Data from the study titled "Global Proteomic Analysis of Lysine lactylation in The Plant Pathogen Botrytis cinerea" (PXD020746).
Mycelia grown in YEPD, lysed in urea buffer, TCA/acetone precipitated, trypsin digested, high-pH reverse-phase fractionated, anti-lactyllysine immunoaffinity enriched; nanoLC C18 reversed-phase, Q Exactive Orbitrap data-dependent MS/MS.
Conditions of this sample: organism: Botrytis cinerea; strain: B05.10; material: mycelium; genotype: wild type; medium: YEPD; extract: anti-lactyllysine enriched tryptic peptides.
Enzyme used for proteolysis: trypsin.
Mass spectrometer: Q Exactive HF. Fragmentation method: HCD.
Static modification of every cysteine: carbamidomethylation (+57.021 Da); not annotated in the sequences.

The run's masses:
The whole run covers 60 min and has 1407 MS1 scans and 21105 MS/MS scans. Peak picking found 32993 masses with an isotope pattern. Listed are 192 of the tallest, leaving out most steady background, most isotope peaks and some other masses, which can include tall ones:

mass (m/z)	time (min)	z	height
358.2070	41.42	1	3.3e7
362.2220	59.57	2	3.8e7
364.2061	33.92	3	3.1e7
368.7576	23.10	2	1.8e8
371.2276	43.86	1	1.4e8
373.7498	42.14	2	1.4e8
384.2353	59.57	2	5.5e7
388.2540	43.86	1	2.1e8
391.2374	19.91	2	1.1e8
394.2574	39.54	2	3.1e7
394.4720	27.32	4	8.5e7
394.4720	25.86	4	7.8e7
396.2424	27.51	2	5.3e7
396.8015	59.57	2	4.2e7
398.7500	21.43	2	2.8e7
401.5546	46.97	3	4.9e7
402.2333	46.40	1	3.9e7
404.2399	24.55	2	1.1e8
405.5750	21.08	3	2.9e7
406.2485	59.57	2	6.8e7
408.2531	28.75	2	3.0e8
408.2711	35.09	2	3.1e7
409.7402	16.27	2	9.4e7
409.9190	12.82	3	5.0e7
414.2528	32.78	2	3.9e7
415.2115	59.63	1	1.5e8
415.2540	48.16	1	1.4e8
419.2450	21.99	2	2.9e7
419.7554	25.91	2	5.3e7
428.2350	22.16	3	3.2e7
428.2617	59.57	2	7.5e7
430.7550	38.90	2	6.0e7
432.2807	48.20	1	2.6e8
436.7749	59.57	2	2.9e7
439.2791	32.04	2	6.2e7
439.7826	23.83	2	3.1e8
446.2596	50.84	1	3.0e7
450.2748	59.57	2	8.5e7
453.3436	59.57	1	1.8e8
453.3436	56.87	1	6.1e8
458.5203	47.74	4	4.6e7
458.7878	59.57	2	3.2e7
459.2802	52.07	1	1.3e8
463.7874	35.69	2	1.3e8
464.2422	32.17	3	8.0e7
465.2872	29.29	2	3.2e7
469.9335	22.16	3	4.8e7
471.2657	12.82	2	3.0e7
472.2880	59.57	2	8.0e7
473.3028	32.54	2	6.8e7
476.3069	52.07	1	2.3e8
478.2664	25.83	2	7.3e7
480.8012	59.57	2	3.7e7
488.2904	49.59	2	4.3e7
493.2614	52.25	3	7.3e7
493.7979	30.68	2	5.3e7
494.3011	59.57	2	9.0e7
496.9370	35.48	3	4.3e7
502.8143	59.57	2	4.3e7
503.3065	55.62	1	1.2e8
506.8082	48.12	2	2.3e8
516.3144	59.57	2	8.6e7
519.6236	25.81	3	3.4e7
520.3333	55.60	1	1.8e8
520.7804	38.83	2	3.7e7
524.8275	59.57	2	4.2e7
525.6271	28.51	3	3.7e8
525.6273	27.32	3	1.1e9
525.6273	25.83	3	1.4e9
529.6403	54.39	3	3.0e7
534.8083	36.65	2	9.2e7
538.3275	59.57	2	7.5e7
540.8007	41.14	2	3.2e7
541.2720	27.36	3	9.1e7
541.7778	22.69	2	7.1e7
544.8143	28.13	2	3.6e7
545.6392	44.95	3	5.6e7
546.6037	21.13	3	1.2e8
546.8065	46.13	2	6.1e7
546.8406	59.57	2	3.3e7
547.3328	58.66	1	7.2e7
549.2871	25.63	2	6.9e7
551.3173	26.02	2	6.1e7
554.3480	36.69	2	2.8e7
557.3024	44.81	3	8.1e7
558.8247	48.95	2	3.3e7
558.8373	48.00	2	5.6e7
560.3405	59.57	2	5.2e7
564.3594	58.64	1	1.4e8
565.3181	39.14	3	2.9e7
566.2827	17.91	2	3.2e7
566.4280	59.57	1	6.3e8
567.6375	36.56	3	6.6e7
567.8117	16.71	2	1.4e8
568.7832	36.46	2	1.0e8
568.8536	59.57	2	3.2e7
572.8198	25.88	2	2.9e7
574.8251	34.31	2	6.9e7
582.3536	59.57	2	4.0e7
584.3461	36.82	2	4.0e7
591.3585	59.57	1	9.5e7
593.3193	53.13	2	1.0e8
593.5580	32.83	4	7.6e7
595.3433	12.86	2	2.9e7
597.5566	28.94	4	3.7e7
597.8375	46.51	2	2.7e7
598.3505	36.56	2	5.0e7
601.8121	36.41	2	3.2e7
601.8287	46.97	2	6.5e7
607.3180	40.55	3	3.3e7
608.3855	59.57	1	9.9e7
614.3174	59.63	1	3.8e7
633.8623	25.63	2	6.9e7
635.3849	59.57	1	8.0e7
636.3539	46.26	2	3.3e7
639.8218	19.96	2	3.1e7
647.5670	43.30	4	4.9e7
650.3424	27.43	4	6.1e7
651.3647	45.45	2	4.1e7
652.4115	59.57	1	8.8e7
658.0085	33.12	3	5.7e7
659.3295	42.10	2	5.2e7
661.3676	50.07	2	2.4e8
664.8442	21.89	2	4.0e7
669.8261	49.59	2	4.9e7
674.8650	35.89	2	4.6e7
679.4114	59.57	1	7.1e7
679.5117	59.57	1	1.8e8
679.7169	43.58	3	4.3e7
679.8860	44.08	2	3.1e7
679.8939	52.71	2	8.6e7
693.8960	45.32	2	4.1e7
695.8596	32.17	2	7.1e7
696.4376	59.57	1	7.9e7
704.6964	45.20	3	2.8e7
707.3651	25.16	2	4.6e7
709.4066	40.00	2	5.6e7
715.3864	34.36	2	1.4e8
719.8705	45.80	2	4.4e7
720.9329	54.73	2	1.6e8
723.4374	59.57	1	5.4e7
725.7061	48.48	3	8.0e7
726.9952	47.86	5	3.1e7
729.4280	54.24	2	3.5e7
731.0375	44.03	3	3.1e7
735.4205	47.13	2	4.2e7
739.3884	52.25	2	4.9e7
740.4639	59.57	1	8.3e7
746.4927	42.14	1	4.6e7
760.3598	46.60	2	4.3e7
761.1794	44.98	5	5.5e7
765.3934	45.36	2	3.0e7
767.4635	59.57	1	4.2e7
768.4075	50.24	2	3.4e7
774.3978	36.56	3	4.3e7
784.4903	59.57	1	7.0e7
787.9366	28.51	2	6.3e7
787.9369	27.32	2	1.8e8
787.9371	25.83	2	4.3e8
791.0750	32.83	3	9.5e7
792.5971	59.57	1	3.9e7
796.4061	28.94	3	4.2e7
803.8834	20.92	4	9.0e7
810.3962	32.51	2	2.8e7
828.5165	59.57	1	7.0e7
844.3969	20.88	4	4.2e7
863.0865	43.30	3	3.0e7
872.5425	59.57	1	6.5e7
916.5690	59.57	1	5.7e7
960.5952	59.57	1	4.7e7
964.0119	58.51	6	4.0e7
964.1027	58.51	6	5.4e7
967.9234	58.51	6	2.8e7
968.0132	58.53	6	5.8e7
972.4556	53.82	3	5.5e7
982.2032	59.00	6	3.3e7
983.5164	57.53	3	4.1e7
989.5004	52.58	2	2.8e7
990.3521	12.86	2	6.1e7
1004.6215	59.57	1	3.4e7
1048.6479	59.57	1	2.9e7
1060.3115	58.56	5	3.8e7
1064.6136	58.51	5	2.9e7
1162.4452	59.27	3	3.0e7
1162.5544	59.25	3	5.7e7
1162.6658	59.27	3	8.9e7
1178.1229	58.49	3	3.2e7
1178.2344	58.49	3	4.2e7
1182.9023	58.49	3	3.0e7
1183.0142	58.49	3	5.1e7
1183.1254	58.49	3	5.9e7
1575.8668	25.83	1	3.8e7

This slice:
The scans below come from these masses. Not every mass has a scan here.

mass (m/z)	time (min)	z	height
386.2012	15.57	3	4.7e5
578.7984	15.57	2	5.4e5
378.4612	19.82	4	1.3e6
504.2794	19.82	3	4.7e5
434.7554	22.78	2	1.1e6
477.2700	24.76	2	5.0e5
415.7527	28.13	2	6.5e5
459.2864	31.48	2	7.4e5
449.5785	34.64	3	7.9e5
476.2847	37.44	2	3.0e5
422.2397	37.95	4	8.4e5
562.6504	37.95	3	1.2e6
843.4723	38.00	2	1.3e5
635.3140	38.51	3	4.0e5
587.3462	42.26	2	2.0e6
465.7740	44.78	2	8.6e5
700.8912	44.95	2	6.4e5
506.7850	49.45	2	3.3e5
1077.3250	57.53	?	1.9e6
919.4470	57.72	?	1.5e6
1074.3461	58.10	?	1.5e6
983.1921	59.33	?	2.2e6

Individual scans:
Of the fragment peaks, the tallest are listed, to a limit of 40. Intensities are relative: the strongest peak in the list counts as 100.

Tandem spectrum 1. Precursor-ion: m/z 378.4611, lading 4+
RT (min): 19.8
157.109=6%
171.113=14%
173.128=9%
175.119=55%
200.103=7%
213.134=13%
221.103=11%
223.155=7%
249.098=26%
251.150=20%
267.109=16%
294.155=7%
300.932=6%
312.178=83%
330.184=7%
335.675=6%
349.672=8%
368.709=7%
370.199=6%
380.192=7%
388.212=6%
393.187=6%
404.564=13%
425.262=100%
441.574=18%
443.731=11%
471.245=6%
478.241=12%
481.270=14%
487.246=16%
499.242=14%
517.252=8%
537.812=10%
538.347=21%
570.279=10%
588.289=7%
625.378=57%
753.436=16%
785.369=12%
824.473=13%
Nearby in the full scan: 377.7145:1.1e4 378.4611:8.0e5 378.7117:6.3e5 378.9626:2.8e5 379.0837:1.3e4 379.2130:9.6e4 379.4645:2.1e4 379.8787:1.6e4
Best candidate: GLEHLHAQSIIHR - near certain
What each peak is: 157.109 = y1-H2O; 171.113 = b2; 175.119 = y1; 200.103 = internal-AQ; 213.134 = y3^2; 223.155 = internal-HL-CO; 249.098 = internal-EH-H2O; 251.150 = internal-HL; 267.109 = internal-EH; 312.178 = y2; 368.709 = y6-NH3^2; 380.192 = internal-LEH; 404.564 = y10^3; 425.262 = y3; 443.731 = b8^2; 478.241 = b9-H2O^2; 481.270 = y8^2; 487.246 = b9^2; 517.252 = internal-EHLH; 537.812 = y9^2; 538.347 = y4; 625.378 = y5; 753.436 = y6; 824.473 = y7

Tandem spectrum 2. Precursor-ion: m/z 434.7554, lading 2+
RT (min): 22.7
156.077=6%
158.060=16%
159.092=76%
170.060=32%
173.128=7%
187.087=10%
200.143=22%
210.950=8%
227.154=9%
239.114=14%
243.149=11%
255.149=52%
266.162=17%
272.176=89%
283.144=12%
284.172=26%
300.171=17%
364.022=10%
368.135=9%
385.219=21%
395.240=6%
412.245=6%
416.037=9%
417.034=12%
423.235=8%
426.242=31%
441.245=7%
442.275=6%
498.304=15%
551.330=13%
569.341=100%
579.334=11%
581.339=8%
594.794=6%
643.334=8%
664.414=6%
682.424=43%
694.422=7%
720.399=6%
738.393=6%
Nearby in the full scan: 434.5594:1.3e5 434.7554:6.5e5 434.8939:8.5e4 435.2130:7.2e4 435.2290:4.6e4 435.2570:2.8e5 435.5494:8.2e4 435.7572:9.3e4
Best candidate: WLAITHK - near certain
What each peak is: 159.092 = imm W; 239.114 = internal-TH; 266.162 = y2-H2O; 272.176 = a2; 284.172 = y2; 300.171 = b2; 385.219 = y3; 423.235 = internal-AITH; 426.242 = precursor-NH3^2; 498.304 = y4; 551.330 = y5-H2O; 569.341 = y5; 664.414 = y6-H2O; 682.424 = y6

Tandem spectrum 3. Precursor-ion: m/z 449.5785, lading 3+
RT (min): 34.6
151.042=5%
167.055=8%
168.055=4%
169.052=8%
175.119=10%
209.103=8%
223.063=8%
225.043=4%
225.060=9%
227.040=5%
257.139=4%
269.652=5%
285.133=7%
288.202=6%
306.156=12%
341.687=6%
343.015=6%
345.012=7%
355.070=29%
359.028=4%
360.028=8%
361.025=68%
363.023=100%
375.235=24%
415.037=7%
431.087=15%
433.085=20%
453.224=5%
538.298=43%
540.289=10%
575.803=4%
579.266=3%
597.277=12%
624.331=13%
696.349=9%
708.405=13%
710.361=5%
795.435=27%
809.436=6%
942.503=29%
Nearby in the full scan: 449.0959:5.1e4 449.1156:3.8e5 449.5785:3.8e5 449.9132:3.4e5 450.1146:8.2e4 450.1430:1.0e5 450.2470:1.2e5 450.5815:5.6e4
Best candidate: VPAHFSGIYSLR - near certain
What each peak is: 175.119 = y1; 269.652 = y4^2; 288.202 = y2; 306.156 = internal-PAH; 375.235 = y3; 453.224 = internal-PAHF; 538.298 = y4; 540.289 = y9^2; 575.803 = y10^2; 597.277 = internal-PAHFSG; 624.331 = y11^2; 696.349 = b7; 708.405 = y6; 795.435 = y7; 809.436 = b8; 942.503 = y8

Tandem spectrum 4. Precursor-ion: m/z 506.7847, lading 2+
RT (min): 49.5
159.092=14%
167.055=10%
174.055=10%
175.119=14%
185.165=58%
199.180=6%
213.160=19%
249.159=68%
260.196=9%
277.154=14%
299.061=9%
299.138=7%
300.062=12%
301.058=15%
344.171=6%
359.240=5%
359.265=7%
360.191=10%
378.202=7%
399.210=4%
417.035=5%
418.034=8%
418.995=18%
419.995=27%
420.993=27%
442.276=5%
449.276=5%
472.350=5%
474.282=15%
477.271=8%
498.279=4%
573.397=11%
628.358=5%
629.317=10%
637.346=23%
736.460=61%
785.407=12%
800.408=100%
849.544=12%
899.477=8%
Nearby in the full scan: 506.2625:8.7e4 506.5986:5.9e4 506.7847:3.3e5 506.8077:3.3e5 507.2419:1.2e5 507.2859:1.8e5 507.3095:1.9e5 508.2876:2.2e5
Best candidate: LVYYLWR - very likely
What each peak is: 159.092 = imm W; 175.119 = y1; 185.165 = a2; 213.160 = b2; 344.171 = y2-NH3; 474.282 = y3; 637.346 = y4; 800.408 = y5; 899.477 = y6
Likely co-fragmented peptide: YLYTLVLK (2+), giving 260.196 = y2; 277.154 = b2; 359.265 = y3; 472.350 = y4; 573.397 = y5; 736.460 = y6; 849.544 = y7

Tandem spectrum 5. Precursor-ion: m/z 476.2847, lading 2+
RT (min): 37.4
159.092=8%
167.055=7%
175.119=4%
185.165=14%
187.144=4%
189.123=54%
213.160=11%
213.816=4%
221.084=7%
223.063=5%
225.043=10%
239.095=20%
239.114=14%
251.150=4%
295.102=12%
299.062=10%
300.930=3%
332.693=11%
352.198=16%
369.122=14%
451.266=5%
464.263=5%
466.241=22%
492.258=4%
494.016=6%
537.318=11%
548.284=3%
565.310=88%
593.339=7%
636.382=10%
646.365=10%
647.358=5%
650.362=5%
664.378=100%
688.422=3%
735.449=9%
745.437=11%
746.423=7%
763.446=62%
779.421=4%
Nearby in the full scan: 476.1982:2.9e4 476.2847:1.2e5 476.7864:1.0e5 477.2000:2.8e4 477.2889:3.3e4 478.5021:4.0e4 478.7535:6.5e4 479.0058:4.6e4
Best candidate: THINVVVIG - near certain
What each peak is: 185.165 = internal-VI-CO; 189.123 = y2; 213.160 = internal-VI; 239.114 = b2; 251.150 = internal-HI; 332.693 = b6^2; 352.198 = b3; 464.263 = internal-HINV; 466.241 = b4; 537.318 = a5; 548.284 = b5-NH3; 565.310 = b5; 636.382 = a6; 646.365 = b6-H2O; 647.358 = b6-NH3; 664.378 = b6; 735.449 = a7; 745.437 = b7-H2O; 746.423 = b7-NH3; 763.446 = b7

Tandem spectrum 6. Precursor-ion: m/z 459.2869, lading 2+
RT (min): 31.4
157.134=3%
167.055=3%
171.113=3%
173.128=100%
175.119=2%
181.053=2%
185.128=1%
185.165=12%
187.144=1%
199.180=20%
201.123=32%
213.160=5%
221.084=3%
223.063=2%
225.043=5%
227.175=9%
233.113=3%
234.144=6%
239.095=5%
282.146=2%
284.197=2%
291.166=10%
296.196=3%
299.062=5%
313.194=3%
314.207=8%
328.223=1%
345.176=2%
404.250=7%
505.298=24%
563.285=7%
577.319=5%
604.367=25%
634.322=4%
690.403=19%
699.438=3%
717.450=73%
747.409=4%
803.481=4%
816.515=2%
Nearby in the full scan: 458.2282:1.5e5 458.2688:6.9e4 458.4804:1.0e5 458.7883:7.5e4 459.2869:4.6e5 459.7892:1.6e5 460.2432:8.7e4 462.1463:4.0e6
Best candidate: TVIVTLGSK - near certain
What each peak is: 171.113 = internal-LG; 173.128 = a2; 185.165 = internal-VI-CO; 201.123 = b2; 213.160 = internal-VI; 234.144 = y2; 291.166 = y3; 296.196 = b3-H2O; 314.207 = b3; 404.250 = y4; 505.298 = y5; 604.367 = y6; 699.438 = y7-H2O; 717.450 = y7; 816.515 = y8

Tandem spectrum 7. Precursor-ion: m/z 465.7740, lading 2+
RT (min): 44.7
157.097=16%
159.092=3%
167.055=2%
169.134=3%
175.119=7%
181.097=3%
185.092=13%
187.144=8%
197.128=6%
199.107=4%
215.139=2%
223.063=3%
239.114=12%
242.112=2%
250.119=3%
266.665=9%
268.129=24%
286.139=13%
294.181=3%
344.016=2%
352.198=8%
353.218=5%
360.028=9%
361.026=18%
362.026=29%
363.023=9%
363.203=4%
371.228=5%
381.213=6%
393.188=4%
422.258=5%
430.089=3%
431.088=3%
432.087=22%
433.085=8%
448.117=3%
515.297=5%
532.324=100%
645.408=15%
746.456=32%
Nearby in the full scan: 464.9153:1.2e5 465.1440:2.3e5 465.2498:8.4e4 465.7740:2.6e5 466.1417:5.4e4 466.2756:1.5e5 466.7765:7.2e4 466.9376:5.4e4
Best candidate: SPTIPLFR - near certain
What each peak is: 157.097 = a2; 175.119 = y1; 181.097 = internal-PT-H2O; 185.092 = b2; 187.144 = internal-TI-CO; 197.128 = internal-TI-H2O; 199.107 = internal-PT; 215.139 = internal-TI; 266.665 = y4^2; 268.129 = b3-H2O; 286.139 = b3; 381.213 = b4-H2O; 422.258 = y7^2; 515.297 = y4-NH3; 532.324 = y4; 645.408 = y5; 746.456 = y6

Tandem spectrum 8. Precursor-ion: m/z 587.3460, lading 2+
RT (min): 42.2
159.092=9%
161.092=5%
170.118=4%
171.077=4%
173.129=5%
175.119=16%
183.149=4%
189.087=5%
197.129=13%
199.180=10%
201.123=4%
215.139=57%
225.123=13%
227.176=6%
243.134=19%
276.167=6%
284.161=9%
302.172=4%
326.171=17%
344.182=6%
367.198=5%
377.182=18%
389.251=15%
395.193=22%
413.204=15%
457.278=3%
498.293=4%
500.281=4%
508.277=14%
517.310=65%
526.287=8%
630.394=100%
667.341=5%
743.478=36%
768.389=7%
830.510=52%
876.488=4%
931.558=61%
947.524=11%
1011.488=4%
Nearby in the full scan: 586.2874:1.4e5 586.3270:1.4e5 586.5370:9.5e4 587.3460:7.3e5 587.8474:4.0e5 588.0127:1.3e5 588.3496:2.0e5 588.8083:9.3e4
Best candidate: ELTSLIQK[+86.0368]R - very likely
What each peak is: 161.092 = internal-TS-CO; 171.077 = internal-TS-H2O; 173.129 = internal-SL-CO; 175.119 = y1; 189.087 = internal-TS; 199.180 = internal-LI-CO; 201.123 = internal-SL; 215.139 = a2; 225.123 = b2-H2O; 227.176 = internal-LI; 243.134 = b2; 284.161 = internal-LTS-H2O; 302.172 = internal-LTS; 326.171 = b3-H2O; 344.182 = b3; 389.251 = y2; 413.204 = b4-H2O; 457.278 = y7-H2O^2; 517.310 = y3; 526.287 = b5-H2O; 630.394 = y4; 743.478 = y5; 830.510 = y6; 931.558 = y7

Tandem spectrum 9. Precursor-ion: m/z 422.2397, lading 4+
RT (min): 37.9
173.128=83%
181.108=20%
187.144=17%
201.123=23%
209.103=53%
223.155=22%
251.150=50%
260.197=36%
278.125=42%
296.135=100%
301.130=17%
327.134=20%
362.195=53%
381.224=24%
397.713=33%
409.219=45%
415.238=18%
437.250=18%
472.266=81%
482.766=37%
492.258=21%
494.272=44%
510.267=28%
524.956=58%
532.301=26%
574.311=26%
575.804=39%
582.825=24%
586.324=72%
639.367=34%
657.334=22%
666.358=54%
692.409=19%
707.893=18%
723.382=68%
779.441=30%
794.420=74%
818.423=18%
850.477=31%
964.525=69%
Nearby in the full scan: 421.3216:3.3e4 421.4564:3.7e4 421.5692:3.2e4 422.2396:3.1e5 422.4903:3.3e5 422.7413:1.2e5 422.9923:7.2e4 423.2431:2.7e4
Best candidate: LSAHLTVGLAHYYLK - near certain
What each peak is: 173.128 = a2; 181.108 = internal-AH-CO; 201.123 = b2; 209.103 = internal-AH; 223.155 = internal-HL-CO; 251.150 = internal-HL; 260.197 = y2; 278.125 = internal-SAH-H2O; 296.135 = internal-SAH; 301.130 = internal-HY; 327.134 = internal-YY; 362.195 = y5^2; 381.224 = a4; 397.713 = y6^2; 409.219 = b4; 472.266 = y12^3; 482.766 = y8^2; 524.956 = y14^3; 532.301 = y9^2; 574.311 = y10-NH3^2; 582.825 = y10^2; 586.324 = y4; 639.367 = y11^2; 707.893 = y12^2; 723.382 = y5; 779.441 = b8; 794.420 = y6; 964.525 = y8

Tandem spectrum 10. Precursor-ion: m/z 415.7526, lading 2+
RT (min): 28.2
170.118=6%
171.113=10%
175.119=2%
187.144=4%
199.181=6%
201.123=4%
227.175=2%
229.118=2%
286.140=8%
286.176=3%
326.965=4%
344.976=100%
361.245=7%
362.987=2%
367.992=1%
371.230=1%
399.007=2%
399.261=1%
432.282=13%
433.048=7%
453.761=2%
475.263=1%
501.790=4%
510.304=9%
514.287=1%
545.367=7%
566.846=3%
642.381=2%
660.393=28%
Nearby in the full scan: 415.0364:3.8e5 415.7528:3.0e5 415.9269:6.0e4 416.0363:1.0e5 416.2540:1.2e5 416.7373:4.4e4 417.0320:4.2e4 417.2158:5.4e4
Best candidate: unknown

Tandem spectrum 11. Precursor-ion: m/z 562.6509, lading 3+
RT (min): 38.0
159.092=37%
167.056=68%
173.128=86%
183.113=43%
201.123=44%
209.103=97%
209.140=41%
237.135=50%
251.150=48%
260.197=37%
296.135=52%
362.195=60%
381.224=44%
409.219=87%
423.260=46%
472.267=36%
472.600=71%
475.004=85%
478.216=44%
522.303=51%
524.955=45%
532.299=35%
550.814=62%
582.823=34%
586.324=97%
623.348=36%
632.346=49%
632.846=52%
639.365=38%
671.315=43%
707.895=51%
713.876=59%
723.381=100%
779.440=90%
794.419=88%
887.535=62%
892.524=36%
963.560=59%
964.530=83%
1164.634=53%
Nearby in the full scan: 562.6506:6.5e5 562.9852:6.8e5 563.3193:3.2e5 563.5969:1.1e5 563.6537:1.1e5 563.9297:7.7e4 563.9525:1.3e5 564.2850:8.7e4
Same neutral mass as scan 9, in a different charge state and at about the same time. The peaks in common include scan 9's y6, y8, y9^2, y10^2, y11^2, y12^2, y12^3 and y14^3.
Best candidate: LSAHLTVGLAHYYLK - near certain
What each peak is: 173.128 = a2; 183.113 = b2-H2O; 201.123 = b2; 209.103 = internal-AH; 251.150 = internal-HL; 260.197 = y2; 296.135 = internal-SAH; 362.195 = y5^2; 381.224 = a4; 409.219 = b4; 423.260 = y3; 472.267 = y12^3; 522.303 = b5; 524.955 = y14^3; 532.299 = y9^2; 550.814 = b11^2; 582.823 = y10^2; 586.324 = y4; 623.348 = b6; 632.346 = b12^2; 632.846 = b12^2 M+1; 639.365 = y11^2; 707.895 = y12^2; 713.876 = b13^2; 723.381 = y5; 779.440 = b8; 794.419 = y6; 892.524 = b9; 963.560 = b10; 964.530 = y8; 1164.634 = y10

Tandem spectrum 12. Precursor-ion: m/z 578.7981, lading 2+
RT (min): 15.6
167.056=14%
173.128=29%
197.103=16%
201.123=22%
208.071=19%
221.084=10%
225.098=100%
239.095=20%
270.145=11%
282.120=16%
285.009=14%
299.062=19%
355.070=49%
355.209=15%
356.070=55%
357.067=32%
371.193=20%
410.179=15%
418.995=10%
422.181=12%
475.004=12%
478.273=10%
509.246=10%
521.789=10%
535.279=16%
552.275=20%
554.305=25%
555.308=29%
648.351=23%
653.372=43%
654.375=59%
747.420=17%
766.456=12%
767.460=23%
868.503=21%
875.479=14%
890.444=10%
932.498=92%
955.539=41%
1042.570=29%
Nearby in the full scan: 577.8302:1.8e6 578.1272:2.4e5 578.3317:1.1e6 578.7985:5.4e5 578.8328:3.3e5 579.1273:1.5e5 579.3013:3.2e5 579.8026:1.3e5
Best candidate: SHGQVLISCR - near certain
What each peak is: 197.103 = a2; 225.098 = b2; 282.120 = b3; 410.179 = b4; 422.181 = y3; 509.246 = b5; 535.279 = y9^2; 648.351 = y5; 747.420 = y6; 875.479 = y7; 932.498 = y8

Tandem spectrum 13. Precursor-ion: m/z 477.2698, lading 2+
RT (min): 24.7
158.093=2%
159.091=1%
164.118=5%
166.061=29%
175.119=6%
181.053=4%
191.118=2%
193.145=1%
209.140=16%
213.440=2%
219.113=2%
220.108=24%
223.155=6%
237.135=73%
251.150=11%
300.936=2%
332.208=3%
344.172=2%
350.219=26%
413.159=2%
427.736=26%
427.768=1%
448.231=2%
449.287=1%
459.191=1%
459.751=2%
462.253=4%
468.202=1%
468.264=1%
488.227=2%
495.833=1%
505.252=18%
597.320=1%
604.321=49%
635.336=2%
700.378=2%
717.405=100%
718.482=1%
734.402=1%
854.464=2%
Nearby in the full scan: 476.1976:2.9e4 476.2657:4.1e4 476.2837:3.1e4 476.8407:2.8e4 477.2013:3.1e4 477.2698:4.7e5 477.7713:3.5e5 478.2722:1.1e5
Best candidate: VHLVGSWR - near certain
What each peak is: 158.093 = y1-NH3; 159.091 = imm W; 175.119 = y1; 209.140 = a2; 223.155 = internal-HL-CO; 237.135 = b2; 251.150 = internal-HL; 332.208 = b3-H2O; 344.172 = y2-NH3; 350.219 = b3; 427.736 = y7^2; 448.231 = y3; 449.287 = b4; 468.264 = precursor-H2O^2; 488.227 = y4-NH3; 505.252 = y4; 604.321 = y5; 700.378 = y6-NH3; 717.405 = y6; 854.464 = y7

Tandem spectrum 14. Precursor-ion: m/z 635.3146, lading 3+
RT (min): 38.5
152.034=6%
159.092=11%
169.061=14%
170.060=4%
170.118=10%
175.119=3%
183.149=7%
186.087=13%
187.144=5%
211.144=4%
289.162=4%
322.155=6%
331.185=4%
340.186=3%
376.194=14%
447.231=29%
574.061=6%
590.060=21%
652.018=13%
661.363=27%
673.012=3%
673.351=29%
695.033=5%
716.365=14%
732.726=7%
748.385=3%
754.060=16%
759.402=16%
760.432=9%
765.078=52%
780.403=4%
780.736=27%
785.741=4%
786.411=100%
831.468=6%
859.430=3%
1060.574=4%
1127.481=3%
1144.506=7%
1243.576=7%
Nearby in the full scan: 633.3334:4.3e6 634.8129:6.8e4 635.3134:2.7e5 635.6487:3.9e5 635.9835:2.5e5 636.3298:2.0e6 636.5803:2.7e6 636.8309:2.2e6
Best candidate: WYDEHITQAVK[+86.0368]ASGGR - very likely
What each peak is: 159.092 = imm W; 175.119 = y1; 289.162 = y3; 322.155 = a2; 331.185 = y6^2; 376.194 = y4; 447.231 = y5; 661.363 = y6; 760.432 = y7; 831.468 = y8; 859.430 = y15^2; 1060.574 = y10; 1127.481 = b9-NH3; 1144.506 = b9; 1243.576 = b10

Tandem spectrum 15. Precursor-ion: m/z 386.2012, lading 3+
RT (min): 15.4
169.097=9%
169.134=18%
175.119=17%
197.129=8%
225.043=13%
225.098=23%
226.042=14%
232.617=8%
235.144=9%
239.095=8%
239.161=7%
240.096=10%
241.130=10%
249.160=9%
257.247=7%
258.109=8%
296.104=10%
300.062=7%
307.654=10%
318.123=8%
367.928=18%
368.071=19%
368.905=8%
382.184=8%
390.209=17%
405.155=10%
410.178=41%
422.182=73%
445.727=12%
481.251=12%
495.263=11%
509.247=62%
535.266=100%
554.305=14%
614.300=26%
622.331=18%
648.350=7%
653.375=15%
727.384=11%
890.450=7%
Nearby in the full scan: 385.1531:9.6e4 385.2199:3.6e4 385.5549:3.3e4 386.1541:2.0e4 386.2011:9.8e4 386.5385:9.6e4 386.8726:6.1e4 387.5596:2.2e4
Same neutral mass as scan 12, at another charge and at about the same time. The peaks in common include that scan's b2, b4, b5, y3 and y5.
Best candidate: SHGQVLISCR - near certain
What each peak is: 175.119 = y1; 225.098 = b2; 318.123 = y2-NH3; 382.184 = a4; 405.155 = y3-NH3; 410.178 = b4; 422.182 = y3; 481.251 = a5; 509.247 = b5; 535.266 = y4; 622.331 = b6; 648.350 = y5

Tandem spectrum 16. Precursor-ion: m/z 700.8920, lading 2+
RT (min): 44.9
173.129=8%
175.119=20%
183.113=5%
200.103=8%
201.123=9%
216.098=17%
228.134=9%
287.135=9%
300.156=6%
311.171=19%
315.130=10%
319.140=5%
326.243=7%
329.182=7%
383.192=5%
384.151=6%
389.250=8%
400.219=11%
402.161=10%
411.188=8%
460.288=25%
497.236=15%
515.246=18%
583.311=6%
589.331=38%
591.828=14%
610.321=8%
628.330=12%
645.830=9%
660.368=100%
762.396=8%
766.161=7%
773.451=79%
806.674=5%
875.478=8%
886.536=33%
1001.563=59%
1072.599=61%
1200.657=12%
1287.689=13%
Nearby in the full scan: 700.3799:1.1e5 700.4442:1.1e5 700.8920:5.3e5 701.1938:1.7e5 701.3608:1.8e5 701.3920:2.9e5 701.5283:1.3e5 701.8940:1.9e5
Best candidate: ISQADLLAEAK[+86.0368]R - very likely
What each peak is: 173.129 = a2; 175.119 = y1; 183.113 = b2-H2O; 200.103 = internal-QA; 201.123 = b2; 216.098 = internal-SQ; 287.135 = internal-SQA; 300.156 = internal-ADL; 311.171 = b3-H2O; 315.130 = internal-QAD; 329.182 = b3; 383.192 = b4-NH3; 389.250 = y2; 400.219 = b4; 402.161 = internal-SQAD; 460.288 = y3; 497.236 = b5-H2O; 515.246 = b5; 589.331 = y4; 591.828 = y10-H2O^2; 610.321 = b6-H2O; 628.330 = b6; 660.368 = y5; 773.451 = y6; 886.536 = y7; 1001.563 = y8; 1072.599 = y9; 1200.657 = y10; 1287.689 = y11

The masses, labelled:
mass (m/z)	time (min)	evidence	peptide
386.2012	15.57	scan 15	SHGQVLISCR
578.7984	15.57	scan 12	SHGQVLISCR
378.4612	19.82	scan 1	GLEHLHAQSIIHR
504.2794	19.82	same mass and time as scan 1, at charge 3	GLEHLHAQSIIHR
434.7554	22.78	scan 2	WLAITHK
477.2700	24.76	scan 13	VHLVGSWR
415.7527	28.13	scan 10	no label
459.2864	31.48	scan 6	TVIVTLGSK
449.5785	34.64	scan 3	VPAHFSGIYSLR
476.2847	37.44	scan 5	THINVVVIG
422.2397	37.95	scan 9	LSAHLTVGLAHYYLK
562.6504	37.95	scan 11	LSAHLTVGLAHYYLK
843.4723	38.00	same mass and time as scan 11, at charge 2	LSAHLTVGLAHYYLK
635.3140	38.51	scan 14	WYDEHITQAVK[+86.0368]ASGGR
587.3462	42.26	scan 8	ELTSLIQK[+86.0368]R
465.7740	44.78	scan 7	SPTIPLFR
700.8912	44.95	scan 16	ISQADLLAEAK[+86.0368]R
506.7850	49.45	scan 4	LVYYLWR
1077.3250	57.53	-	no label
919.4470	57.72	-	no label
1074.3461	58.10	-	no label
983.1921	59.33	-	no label